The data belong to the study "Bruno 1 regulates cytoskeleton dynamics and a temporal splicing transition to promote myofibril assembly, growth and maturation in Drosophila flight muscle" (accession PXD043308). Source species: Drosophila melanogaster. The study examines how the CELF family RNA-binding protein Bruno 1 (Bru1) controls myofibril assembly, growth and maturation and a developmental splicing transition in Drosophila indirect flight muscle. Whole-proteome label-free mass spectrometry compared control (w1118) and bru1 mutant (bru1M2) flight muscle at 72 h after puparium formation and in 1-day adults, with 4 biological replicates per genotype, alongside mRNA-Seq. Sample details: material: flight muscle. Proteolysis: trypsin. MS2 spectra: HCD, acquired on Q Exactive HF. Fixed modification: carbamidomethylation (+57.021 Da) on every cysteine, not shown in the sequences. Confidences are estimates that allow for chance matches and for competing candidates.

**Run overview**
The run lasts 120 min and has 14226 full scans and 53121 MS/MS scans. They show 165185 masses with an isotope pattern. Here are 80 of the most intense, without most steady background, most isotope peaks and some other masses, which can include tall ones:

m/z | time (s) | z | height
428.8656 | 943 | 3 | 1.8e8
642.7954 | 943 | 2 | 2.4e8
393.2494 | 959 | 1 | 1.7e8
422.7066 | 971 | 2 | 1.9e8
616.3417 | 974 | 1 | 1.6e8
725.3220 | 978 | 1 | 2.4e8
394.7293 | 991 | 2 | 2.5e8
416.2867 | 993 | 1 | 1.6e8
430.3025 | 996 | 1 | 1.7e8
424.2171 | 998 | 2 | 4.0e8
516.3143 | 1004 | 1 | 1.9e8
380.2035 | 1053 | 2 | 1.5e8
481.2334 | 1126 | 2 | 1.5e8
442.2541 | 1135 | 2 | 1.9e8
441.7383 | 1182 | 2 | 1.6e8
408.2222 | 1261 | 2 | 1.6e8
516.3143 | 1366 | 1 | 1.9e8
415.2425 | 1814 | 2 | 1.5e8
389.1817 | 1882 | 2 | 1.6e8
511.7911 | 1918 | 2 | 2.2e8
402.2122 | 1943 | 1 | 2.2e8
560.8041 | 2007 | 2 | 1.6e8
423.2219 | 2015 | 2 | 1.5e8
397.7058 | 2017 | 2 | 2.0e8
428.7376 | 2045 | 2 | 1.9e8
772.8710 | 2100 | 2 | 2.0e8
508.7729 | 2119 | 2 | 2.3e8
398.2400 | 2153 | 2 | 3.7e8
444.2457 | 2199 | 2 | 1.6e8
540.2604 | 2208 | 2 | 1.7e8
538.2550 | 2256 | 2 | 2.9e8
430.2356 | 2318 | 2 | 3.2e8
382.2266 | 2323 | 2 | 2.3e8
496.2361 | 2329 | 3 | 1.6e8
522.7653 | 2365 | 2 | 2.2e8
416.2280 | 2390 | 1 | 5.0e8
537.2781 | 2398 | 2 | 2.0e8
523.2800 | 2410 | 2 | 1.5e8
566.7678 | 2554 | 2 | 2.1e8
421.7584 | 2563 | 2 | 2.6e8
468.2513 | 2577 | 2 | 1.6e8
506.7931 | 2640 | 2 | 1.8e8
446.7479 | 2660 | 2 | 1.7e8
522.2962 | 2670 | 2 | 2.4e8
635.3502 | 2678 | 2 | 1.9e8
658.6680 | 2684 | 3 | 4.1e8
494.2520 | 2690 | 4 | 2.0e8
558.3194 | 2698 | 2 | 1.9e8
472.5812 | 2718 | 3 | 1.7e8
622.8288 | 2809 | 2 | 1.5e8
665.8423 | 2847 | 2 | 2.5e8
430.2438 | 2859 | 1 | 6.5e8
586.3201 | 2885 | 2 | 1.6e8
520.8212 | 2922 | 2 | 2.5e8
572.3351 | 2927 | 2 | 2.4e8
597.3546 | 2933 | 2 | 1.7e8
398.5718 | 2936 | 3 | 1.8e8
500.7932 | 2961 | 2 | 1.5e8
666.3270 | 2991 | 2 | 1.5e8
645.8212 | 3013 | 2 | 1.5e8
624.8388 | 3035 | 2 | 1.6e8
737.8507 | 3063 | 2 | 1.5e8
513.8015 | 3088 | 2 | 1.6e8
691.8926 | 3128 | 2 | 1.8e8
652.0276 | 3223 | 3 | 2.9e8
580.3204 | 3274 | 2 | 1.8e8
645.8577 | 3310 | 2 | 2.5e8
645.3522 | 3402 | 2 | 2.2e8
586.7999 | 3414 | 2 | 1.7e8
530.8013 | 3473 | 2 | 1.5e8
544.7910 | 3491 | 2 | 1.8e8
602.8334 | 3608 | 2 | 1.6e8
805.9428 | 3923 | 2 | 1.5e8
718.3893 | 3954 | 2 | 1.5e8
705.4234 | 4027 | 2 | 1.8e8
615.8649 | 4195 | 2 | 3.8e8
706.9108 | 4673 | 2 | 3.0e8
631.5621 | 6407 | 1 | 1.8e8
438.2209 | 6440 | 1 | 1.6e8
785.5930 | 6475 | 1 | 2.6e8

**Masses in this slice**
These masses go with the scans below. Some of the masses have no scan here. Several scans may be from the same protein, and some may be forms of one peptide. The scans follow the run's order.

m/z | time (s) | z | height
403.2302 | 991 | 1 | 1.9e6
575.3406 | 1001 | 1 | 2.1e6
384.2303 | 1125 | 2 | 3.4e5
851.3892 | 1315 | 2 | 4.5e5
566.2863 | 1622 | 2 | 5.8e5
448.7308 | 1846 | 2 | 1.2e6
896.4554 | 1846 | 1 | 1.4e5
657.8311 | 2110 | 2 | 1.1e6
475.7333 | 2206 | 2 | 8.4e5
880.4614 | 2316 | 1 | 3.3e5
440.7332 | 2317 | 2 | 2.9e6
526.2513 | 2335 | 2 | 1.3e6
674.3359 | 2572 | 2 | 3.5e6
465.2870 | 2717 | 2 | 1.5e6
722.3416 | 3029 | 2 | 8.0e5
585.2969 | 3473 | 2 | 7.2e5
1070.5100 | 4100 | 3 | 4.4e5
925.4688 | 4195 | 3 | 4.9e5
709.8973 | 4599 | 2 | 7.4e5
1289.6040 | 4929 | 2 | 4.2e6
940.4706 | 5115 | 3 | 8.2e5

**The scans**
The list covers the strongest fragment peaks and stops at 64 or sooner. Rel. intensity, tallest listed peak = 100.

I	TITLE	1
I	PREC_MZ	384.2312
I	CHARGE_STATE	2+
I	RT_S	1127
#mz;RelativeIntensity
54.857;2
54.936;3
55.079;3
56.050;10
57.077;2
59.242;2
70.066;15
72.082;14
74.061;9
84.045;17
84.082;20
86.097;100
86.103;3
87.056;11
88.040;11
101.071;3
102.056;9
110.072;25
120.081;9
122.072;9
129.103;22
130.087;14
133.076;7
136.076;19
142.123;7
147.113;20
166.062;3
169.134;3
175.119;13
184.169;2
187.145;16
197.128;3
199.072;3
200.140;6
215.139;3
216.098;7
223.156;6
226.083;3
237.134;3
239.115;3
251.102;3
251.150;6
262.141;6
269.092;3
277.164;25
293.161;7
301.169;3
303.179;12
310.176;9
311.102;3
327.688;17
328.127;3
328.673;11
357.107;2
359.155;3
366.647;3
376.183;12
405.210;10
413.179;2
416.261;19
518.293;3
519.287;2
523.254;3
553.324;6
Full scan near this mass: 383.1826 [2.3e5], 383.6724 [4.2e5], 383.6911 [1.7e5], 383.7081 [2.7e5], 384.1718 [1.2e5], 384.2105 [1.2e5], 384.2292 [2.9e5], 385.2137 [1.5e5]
Best hit: ITHLAGR, 0.95
Protein: FI07257p (mRpL2-RA, B5RJ52)
Assigned peaks: 86.10: immonium L/I, 277.16: y5++, 110.07: immonium H, 416.26: y4+, 327.69: y6++, 187.15: a2+, 175.12: y1+, 303.18: y3+, 74.06: immonium T, 553.32: y5+, 215.14: b2+, 197.13: b2-H2O+

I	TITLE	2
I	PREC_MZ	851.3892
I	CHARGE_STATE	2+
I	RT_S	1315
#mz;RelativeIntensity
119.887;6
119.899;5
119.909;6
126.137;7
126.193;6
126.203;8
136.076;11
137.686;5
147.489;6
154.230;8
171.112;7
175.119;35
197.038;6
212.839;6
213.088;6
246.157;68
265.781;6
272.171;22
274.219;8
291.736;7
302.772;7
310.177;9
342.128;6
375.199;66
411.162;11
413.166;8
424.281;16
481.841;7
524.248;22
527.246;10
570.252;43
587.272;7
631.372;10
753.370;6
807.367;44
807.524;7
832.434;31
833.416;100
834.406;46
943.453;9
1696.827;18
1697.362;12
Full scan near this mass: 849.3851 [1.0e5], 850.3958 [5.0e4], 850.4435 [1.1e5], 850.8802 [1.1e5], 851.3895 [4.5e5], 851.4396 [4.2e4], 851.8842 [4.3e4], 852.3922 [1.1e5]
Best hit: unassigned

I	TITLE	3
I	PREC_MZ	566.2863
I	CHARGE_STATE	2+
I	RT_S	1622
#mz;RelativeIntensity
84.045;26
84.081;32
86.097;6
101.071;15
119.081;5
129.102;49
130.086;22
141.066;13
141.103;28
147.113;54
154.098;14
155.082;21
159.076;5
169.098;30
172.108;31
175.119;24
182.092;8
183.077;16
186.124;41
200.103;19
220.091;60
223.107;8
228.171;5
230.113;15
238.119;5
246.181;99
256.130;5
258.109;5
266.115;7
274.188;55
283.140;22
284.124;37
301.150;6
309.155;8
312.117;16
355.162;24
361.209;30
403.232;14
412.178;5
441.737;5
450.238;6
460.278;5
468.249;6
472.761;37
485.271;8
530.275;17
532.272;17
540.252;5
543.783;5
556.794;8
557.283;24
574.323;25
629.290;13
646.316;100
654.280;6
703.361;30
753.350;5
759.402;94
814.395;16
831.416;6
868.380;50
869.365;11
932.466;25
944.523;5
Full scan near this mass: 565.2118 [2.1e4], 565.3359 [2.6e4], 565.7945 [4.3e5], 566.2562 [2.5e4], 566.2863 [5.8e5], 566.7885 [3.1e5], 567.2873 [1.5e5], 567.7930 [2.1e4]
Best hit: QATQENVDVK, 0.99
Protein: LD36501p (CC4, Q9VX35)
Assigned peaks: 246.18: y2+, 147.11: y1+, 868.38: b8-H2O+, 129.10: y1-H2O+, 284.12: b3-NH3+, 84.08: immonium K-NH3, 172.11: a2+, 703.36: y6+, 361.21: y3+, 84.05: immonium E-H2O, 574.32: y5+, 932.47: y8+, 557.28: precursor-H2O++, 130.09: y1-NH3+, 283.14: b3-H2O+, 200.10: b2+, 814.40: y7-NH3+, 183.08: b2-NH3+, 230.11: internal-TQ, 101.07: a1+, 869.37: b8-NH3+, 182.09: b2-H2O+, 301.15: b3+, 831.42: y7+, 654.28: b6-H2O+, 412.18: b4-NH3+, 228.17: y2-H2O+, 460.28: y4+, 753.35: b7-H2O+, 258.11: internal-QE

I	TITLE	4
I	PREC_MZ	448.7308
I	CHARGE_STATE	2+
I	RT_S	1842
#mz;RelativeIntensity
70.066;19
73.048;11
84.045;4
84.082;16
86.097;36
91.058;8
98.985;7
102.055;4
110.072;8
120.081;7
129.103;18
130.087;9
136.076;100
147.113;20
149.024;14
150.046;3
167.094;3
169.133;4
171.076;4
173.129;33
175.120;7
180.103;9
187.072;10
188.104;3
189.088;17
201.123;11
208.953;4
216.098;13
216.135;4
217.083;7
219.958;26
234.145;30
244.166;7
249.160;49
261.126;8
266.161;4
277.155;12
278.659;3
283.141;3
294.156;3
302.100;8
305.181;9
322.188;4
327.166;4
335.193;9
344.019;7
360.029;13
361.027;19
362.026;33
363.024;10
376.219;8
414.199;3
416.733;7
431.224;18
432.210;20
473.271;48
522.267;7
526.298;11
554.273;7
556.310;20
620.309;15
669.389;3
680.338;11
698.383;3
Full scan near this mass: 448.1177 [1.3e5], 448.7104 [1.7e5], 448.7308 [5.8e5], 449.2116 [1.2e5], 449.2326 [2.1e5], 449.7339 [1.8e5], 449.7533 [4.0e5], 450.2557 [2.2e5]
Best hit: YLM[+15.9949]PAGTK, 0.99
Protein: Transmembrane protein 14 homolog (CG5532, Q9W1K0)
Assigned peaks: 136.08: immonium Y, 249.16: a2+, 473.27: y5+, 86.10: immonium L/I, 147.11: y1+, 556.31: y6-CH4SO+, 70.07: immonium P, 129.10: y1-H2O+, 84.08: immonium K-NH3, 620.31: y6+, 277.16: b2+, 180.10: y4-NH3++, 305.18: y3+, 130.09: y1-NH3+, 376.22: y4+, 416.73: precursor-CH4SO++, 327.17: internal-PAGT, 669.39: y7-CH4SO+

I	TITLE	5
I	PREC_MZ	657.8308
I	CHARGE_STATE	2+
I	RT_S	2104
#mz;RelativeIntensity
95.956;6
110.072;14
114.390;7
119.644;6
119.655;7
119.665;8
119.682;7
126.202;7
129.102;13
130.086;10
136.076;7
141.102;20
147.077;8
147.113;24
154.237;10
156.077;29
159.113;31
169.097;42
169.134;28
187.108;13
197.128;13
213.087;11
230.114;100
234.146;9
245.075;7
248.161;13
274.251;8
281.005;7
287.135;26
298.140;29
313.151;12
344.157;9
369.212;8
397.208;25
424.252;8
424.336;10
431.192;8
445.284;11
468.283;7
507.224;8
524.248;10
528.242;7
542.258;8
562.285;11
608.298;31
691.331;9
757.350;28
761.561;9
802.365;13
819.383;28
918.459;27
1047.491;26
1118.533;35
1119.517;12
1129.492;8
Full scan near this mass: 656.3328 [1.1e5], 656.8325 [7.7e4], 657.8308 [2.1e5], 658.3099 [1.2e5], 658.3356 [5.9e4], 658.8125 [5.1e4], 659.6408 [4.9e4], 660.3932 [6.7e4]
Best hit: VPAEVQEANETK, 0.99
Protein: Valine--tRNA ligase (Aats-val-RA, T2GFI6)
Assigned peaks: 1118.53: y10+, 608.30: y11++, 298.14: internal-PAE, 819.38: y7+, 169.13: a2+, 918.46: y8+, 1047.49: y9+, 397.21: b4+, 147.11: y1+, 197.13: b2+, 248.16: y2+, 129.10: y1-H2O+, 802.37: y7-NH3+, 562.29: y5+, 130.09: y1-NH3+, 524.25: y9++, 691.33: y6+, 369.21: a4+

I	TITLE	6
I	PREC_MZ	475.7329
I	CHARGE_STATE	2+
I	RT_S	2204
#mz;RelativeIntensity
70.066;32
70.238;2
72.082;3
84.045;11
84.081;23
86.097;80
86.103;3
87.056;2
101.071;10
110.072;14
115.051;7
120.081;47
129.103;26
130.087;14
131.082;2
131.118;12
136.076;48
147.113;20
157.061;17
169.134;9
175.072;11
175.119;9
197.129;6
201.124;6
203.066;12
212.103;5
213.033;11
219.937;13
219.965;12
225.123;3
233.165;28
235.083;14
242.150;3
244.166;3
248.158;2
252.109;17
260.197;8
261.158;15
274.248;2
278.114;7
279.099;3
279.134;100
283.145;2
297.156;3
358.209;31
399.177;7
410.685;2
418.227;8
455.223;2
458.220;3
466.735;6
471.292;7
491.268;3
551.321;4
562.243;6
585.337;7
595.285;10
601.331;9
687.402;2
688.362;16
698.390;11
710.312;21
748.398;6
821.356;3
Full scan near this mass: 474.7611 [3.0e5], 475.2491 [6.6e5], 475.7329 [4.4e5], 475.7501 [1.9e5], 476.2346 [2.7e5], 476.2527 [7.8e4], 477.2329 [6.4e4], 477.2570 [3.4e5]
Best hit: SDYNLPNK, 0.99
Protein: Valine--tRNA ligase (Aats-val-RA, T2GFI6)
Assigned peaks: 86.10: immonium L/I, 136.08: immonium Y, 70.07: immonium P, 358.21: y3+, 129.10: y1-H2O+, 84.08: immonium K-NH3, 147.11: y1+, 261.16: y2+, 130.09: y1-NH3+, 203.07: b2+, 175.07: a2+, 585.34: y5+, 471.29: y4+, 748.40: y6+, 87.06: immonium N
Further peaks fit a co-eluting peptide: NHFYQLK (2+, m/z 475.25): 252.11: b2+, 260.20: y2+, 399.18: b3+, 551.32: y4+, 562.24: b4+, 698.39: y5+

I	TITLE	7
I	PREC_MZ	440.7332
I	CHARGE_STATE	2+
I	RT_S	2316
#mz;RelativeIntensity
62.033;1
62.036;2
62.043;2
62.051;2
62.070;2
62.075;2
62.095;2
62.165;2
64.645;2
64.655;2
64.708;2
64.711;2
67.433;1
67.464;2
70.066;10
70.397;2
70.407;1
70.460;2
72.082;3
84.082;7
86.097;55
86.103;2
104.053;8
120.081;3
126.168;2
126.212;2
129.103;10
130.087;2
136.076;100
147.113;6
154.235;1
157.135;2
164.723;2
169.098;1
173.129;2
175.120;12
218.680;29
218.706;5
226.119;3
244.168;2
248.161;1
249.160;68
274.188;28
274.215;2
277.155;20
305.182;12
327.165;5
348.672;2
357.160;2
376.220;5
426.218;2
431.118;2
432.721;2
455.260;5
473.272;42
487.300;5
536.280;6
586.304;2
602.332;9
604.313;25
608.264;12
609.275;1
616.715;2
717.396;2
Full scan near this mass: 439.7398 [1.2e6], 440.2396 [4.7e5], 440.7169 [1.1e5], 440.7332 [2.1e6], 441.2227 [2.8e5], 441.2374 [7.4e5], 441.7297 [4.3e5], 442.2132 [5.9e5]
Against scan 4, the neutral mass is about 16.00 Da lighter. The peaks in common include that scan's b2+, y1+, y3+, y4+ and y5+. Shifted by that mass: that scan's y6+ to 604.31.
Best hit: YLMPAGTK, 0.99
Protein: Transmembrane protein 14 homolog (CG5532, Q9W1K0)
Assigned peaks: 136.08: immonium Y, 249.16: a2+, 86.10: immonium L/I, 473.27: y5+, 604.31: y6+, 277.16: b2+, 305.18: y3+, 70.07: immonium P, 129.10: y1-H2O+, 104.05: immonium M, 84.08: immonium K-NH3, 147.11: y1+, 376.22: y4+, 327.17: internal-PAGT, 455.26: y5-H2O+, 226.12: internal-PAG, 586.30: y6-H2O+, 130.09: y1-NH3+, 717.40: y7+, 357.16: internal-MPAG, 248.16: y2+, 169.10: internal-PA

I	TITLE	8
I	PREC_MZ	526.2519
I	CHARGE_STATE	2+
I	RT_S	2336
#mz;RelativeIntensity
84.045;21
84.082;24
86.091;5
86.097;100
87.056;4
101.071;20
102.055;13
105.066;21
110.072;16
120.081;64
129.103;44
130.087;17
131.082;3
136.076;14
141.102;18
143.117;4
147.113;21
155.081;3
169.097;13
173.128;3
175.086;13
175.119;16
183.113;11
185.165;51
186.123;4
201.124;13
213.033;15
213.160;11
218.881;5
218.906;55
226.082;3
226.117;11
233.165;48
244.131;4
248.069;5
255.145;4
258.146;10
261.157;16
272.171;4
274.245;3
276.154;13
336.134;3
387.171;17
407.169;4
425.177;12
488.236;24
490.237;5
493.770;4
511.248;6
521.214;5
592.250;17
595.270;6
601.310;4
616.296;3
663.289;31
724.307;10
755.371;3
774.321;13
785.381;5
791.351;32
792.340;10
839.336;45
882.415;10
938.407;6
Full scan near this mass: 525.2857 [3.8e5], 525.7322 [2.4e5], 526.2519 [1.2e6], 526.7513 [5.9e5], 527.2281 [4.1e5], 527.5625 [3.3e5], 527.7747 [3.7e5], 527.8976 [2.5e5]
Best hit: LVDECYPR, 0.90
Protein: LD36501p (CC4, Q9VX35)
Assigned peaks: 86.10: immonium L/I, 185.17: a2+, 839.34: y6+, 84.05: immonium E-H2O, 175.12: y1+, 136.08: immonium Y, 102.06: immonium E, 213.16: b2+, 724.31: y5+, 595.27: y4+, 938.41: y7+, 272.17: y2+, 255.15: y2-NH3+

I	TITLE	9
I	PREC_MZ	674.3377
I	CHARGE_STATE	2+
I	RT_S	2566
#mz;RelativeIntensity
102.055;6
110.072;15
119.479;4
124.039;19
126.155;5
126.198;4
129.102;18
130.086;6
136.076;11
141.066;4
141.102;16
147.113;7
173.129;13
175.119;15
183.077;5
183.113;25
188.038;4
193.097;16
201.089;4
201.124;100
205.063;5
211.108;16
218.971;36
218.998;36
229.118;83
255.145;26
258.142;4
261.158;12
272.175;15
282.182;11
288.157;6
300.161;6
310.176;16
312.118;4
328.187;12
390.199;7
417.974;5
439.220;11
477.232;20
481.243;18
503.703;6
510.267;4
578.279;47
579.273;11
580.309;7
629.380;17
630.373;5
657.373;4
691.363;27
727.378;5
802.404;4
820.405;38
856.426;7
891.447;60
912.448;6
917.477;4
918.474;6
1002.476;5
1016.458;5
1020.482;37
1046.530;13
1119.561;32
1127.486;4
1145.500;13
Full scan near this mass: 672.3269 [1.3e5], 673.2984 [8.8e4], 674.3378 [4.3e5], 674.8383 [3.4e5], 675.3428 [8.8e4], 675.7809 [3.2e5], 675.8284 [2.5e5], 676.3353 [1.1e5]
Best hit: EVVEAEITSNEK, 0.99
Protein: Entomoglyceroporin 4, isoform F (Eglp4, A0A0B4KFZ1)
Assigned peaks: 201.12: a2+, 229.12: b2+, 891.45: y8+, 578.28: y5+, 820.41: y7+, 1020.48: y9+, 1119.56: y10+, 691.36: y6+, 477.23: y4+, 129.10: y1-H2O+, 310.18: b3-H2O+, 211.11: b2-H2O+, 328.19: b3+, 439.22: b4-H2O+, 147.11: y1+, 390.20: y3+, 130.09: y1-NH3+, 102.06: a1+, 1002.48: y9-H2O+, 183.08: internal-EA-H2O, 201.09: internal-EA, 258.14: y2-H2O+
Further peaks fit a co-eluting peptide: GM[+15.9949]ECEFVGYNK (2+, m/z 675.28): 205.06: b2+, 261.16: y2+, 481.24: y4+, 580.31: y5+, 727.38: y6+, 856.43: y7+, 1016.46: y8+, 1145.50: y9+

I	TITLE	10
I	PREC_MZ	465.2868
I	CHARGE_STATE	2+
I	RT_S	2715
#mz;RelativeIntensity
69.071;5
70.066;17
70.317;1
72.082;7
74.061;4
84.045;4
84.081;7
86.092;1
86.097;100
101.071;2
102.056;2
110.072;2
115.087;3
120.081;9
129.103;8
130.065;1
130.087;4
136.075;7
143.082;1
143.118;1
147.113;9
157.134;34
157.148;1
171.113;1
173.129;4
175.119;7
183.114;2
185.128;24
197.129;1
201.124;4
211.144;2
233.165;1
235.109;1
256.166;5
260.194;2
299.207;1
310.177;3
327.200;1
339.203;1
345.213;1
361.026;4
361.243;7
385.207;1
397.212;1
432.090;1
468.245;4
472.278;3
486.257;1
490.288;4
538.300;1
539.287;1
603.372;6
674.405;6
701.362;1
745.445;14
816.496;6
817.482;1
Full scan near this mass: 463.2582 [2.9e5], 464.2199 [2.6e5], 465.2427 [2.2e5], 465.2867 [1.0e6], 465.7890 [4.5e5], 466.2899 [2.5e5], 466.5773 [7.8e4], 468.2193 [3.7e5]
Best hit: IAAAIETLK, 0.99
Protein: Valine--tRNA ligase (Aats-val-RA, T2GFI6)
Assigned peaks: 86.10: immonium L/I, 157.13: a2+, 185.13: b2+, 745.45: y7+, 147.11: y1+, 129.10: y1-H2O+, 361.24: y3+, 84.08: immonium K-NH3, 603.37: y5+, 674.41: y6+, 256.17: b3+, 84.05: immonium E-H2O, 130.09: y1-NH3+, 490.29: y4+, 74.06: immonium T, 115.09: internal-AA-CO, 472.28: y4-H2O+, 260.19: y2+, 102.06: immonium E, 385.21: internal-AAIE, 299.21: a4+, 143.08: internal-AA, 327.20: b4+

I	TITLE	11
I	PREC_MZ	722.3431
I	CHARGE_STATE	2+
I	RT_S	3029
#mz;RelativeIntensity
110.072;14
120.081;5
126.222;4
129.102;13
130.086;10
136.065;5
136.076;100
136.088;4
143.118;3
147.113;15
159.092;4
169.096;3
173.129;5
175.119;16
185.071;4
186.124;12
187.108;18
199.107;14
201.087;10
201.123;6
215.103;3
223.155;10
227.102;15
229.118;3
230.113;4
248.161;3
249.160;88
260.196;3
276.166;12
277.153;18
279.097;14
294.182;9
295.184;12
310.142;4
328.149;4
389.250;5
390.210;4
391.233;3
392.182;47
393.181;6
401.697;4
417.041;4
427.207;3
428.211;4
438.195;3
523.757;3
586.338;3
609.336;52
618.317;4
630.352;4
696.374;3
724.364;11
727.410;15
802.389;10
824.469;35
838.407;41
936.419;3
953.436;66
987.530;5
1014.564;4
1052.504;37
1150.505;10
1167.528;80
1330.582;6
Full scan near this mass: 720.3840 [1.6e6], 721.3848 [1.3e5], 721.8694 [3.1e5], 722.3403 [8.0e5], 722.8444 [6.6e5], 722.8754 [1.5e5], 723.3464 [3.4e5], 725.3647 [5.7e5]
Best hit: LYDVDNDGYITR, 0.99
Protein: Frequenin-1 (Frq1, P37236) (or a close relative)
Assigned peaks: 136.08: immonium Y, 249.16: a2+, 1167.53: y10+, 953.44: y8+, 609.34: y5+, 392.18: b3+, 838.41: y7+, 1052.50: y9+, 277.15: b2+, 187.11: internal-DV-CO, 175.12: y1+, 279.10: internal-YD, 276.17: y2+, 724.36: y6+, 1150.51: b10-H2O+, 1330.58: y11+, 389.25: y3+, 215.10: internal-DV

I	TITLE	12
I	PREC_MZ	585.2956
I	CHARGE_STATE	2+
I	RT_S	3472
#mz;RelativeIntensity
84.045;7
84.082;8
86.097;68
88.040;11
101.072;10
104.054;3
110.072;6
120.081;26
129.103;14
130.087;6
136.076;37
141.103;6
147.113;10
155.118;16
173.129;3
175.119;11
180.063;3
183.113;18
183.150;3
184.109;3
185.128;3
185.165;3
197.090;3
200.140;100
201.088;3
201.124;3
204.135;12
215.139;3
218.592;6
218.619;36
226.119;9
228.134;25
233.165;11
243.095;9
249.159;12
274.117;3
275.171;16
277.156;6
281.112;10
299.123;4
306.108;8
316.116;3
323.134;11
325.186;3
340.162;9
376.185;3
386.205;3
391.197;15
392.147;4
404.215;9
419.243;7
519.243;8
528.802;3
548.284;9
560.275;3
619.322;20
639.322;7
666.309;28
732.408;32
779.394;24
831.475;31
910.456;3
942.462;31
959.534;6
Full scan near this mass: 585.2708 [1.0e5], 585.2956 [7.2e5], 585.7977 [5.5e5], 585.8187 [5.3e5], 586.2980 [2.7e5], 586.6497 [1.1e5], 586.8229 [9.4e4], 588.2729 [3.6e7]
Best hit: NLYLFDEAGK, 0.99
Protein: Alpha-tubulin N-acetyltransferase 1 (Atat, Q9VSY4)
Assigned peaks: 200.14: a2+, 86.10: immonium L/I, 136.08: immonium Y, 942.46: y8+, 666.31: y6+, 120.08: immonium F, 228.13: b2+, 779.39: y7+, 275.17: y3+, 391.20: b3+, 129.10: y1-H2O+, 249.16: internal-LY-CO, 204.14: y2+, 88.04: immonium D, 147.11: y1+, 404.22: y4+, 519.24: y5+, 84.08: immonium K-NH3, 84.05: immonium E-H2O, 130.09: y1-NH3+, 277.16: internal-LY, 392.15: internal-FDE, 316.12: internal-DEA, 386.21: y4-H2O+, 201.09: internal-EA, 376.19: internal-LFD

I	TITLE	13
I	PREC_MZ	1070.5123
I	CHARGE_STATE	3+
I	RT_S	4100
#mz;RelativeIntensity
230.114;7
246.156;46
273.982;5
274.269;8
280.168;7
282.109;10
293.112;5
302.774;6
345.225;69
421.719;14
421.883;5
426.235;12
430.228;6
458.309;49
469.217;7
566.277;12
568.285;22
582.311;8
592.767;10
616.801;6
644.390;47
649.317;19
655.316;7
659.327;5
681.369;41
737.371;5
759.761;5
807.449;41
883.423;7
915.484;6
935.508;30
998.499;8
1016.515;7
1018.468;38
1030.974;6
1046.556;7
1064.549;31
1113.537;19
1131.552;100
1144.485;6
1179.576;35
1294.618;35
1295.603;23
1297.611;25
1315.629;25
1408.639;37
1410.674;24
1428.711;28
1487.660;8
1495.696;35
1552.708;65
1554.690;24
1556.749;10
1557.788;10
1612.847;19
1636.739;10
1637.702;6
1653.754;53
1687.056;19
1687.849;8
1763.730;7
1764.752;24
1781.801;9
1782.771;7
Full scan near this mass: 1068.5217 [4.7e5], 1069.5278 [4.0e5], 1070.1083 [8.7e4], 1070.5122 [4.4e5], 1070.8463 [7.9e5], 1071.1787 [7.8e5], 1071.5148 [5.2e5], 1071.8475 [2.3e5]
Best hit: IPAYHVSFTDPSLQTGSNDDEQYWIVAR, 0.99
Protein: Valine--tRNA ligase (Aats-val-RA, T2GFI6)
Assigned peaks: 1131.55: b10+, 345.23: y3+, 1552.71: y13+, 1653.75: y14+, 458.31: y4+, 644.39: y5+, 246.16: y2+, 807.45: y6+, 681.37: b6+, 1408.64: y11+, 1179.58: y9+, 1495.70: y12+, 1294.62: y10+, 1064.55: y8+, 935.51: y7+, 1428.71: b13+, 1315.63: b12+, 1297.61: b12-H2O+, 1764.75: y15-NH3+, 568.29: internal-PAYHV, 1113.54: b10-H2O+, 649.32: b12-H2O++, 426.24: internal-PSLQ, 566.28: b10++, 1636.74: y14-NH3+, 1556.75: b14+, 1781.80: y15+, 582.31: b5+, 998.50: b9-H2O+, 469.22: internal-PAYH, 1046.56: y8-H2O+, 1016.52: b9+, 230.11: internal-QT, 655.32: internal-PAYHVS, 915.48: b8+, 1030.97: y18-H2O++, 430.23: internal-SLQT

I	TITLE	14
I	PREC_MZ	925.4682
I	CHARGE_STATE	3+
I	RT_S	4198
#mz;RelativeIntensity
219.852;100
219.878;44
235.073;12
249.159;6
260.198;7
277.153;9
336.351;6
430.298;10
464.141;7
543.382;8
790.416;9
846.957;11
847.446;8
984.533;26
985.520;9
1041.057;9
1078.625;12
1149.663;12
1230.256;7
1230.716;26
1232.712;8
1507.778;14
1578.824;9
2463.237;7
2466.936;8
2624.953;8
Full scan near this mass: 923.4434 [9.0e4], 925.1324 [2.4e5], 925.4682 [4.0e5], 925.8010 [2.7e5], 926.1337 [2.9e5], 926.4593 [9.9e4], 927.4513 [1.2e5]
Best hit: M[+15.9949]SDNQTIYLLADNEAGHNGAVLGLLK picked at isotope +1, 0.90
Protein: Alpha-tubulin N-acetyltransferase 1 (Atat, Q9VSY4)
Assigned peaks: 984.53: y19++, 1507.78: y15+, 1078.63: y11+, 1149.66: y12+, 235.07: b2+, 430.30: y4+, 1578.82: y16+, 1041.06: y20++, 543.38: y5+, 260.20: y2+, 464.14: b4+

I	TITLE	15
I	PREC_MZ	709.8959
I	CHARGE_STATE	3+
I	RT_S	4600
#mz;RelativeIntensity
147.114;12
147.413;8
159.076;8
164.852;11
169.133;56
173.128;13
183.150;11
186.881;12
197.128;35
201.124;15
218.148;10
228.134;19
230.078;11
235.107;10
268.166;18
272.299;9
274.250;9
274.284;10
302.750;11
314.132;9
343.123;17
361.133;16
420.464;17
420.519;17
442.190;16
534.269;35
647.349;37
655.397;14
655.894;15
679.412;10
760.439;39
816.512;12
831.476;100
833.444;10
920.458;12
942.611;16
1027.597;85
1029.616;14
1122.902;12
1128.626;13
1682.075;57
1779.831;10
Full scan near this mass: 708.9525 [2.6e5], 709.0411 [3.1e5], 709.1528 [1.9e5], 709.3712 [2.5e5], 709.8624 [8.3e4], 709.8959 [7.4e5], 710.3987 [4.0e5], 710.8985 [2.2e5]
Best hit: unassigned

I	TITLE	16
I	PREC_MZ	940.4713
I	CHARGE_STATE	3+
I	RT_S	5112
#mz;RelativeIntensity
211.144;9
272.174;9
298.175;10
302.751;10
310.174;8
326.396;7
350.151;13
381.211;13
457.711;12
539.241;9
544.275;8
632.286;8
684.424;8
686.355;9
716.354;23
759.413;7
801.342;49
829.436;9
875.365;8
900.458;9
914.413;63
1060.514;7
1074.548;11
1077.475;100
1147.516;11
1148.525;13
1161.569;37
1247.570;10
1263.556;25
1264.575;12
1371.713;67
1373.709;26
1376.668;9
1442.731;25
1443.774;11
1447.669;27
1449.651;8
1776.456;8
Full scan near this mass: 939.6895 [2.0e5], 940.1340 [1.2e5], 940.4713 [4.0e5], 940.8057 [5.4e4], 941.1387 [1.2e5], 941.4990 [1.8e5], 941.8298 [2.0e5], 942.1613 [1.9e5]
Best hit: HFESNWIYWLAPLSSSAITAYAYK picked at isotope +1, 0.99
Protein: Entomoglyceroporin 4, isoform F (Eglp4, A0A0B4KFZ1)
Assigned peaks: 1077.48: b8+, 1371.71: y13+, 914.41: b7+, 801.34: b6+, 1161.57: y11+, 1447.67: b11+, 1263.56: b9+, 1442.73: y14+, 716.35: y6+, 350.15: internal-YW, 381.21: y3+, 457.71: b7++, 1074.55: y10+, 298.18: internal-PLS, 539.24: b8++, 211.14: internal-PL, 1376.67: b10+, 686.36: y13++, 829.44: y7+, 544.28: y4+, 310.17: y2+, 632.29: b9++

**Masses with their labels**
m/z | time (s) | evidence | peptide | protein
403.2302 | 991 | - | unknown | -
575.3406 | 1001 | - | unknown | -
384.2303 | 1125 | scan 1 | ITHLAGR | mRpL2-RA
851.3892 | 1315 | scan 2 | unknown | -
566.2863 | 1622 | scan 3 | QATQENVDVK | CC4
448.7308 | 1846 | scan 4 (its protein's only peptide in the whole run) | YLM[+15.9949]PAGTK | CG5532 (rests on one peptide)
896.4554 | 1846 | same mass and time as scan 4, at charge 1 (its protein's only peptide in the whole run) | YLM[+15.9949]PAGTK | CG5532 (rests on one peptide)
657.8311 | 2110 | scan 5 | VPAEVQEANETK | Aats-val-RA
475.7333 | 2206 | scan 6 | SDYNLPNK | Aats-val-RA
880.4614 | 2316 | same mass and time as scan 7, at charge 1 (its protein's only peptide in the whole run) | YLMPAGTK | CG5532 (rests on one peptide)
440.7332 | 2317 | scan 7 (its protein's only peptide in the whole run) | YLMPAGTK | CG5532 (rests on one peptide)
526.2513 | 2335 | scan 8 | LVDECYPR | CC4
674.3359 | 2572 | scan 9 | EVVEAEITSNEK | Eglp4
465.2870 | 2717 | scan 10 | IAAAIETLK | Aats-val-RA
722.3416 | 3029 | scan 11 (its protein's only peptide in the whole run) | LYDVDNDGYITR | Frq1 (or a close relative) (rests on one peptide)
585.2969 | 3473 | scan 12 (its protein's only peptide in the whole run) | NLYLFDEAGK | Atat (rests on one peptide)
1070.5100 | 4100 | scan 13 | IPAYHVSFTDPSLQTGSNDDEQYWIVAR | Aats-val-RA
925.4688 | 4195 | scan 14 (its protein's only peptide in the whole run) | M[+15.9949]SDNQTIYLLADNEAGHNGAVLGLLK picked at isotope +1 | Atat (rests on one peptide)
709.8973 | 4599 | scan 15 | unknown | -
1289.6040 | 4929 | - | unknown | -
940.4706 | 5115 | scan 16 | HFESNWIYWLAPLSSSAITAYAYK picked at isotope +1 | Eglp4

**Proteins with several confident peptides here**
- Scans 3 and 8: 2 peptides of LD36501p (CC4, Q9VX35). These scans cover residues 283-292 and 304-311 of its 336 residues.
- Scans 5, 6, 10 and 13: 4 peptides of Valine--tRNA ligase (Aats-val-RA, T2GFI6). These scans cover residues 523-550, 911-918, 1017-1028 and 1039-1047 of its 1049 residues.
- Scans 9 and 16: 2 peptides of Entomoglyceroporin 4, isoform F (Eglp4, A0A0B4KFZ1). These scans cover residues 247-270 and 276-287 of its 297 residues.
- Scans 12 and 14: 2 peptides of Alpha-tubulin N-acetyltransferase 1 (Atat, Q9VSY4). These scans cover residues 71-96 and 101-110 of its 461 residues.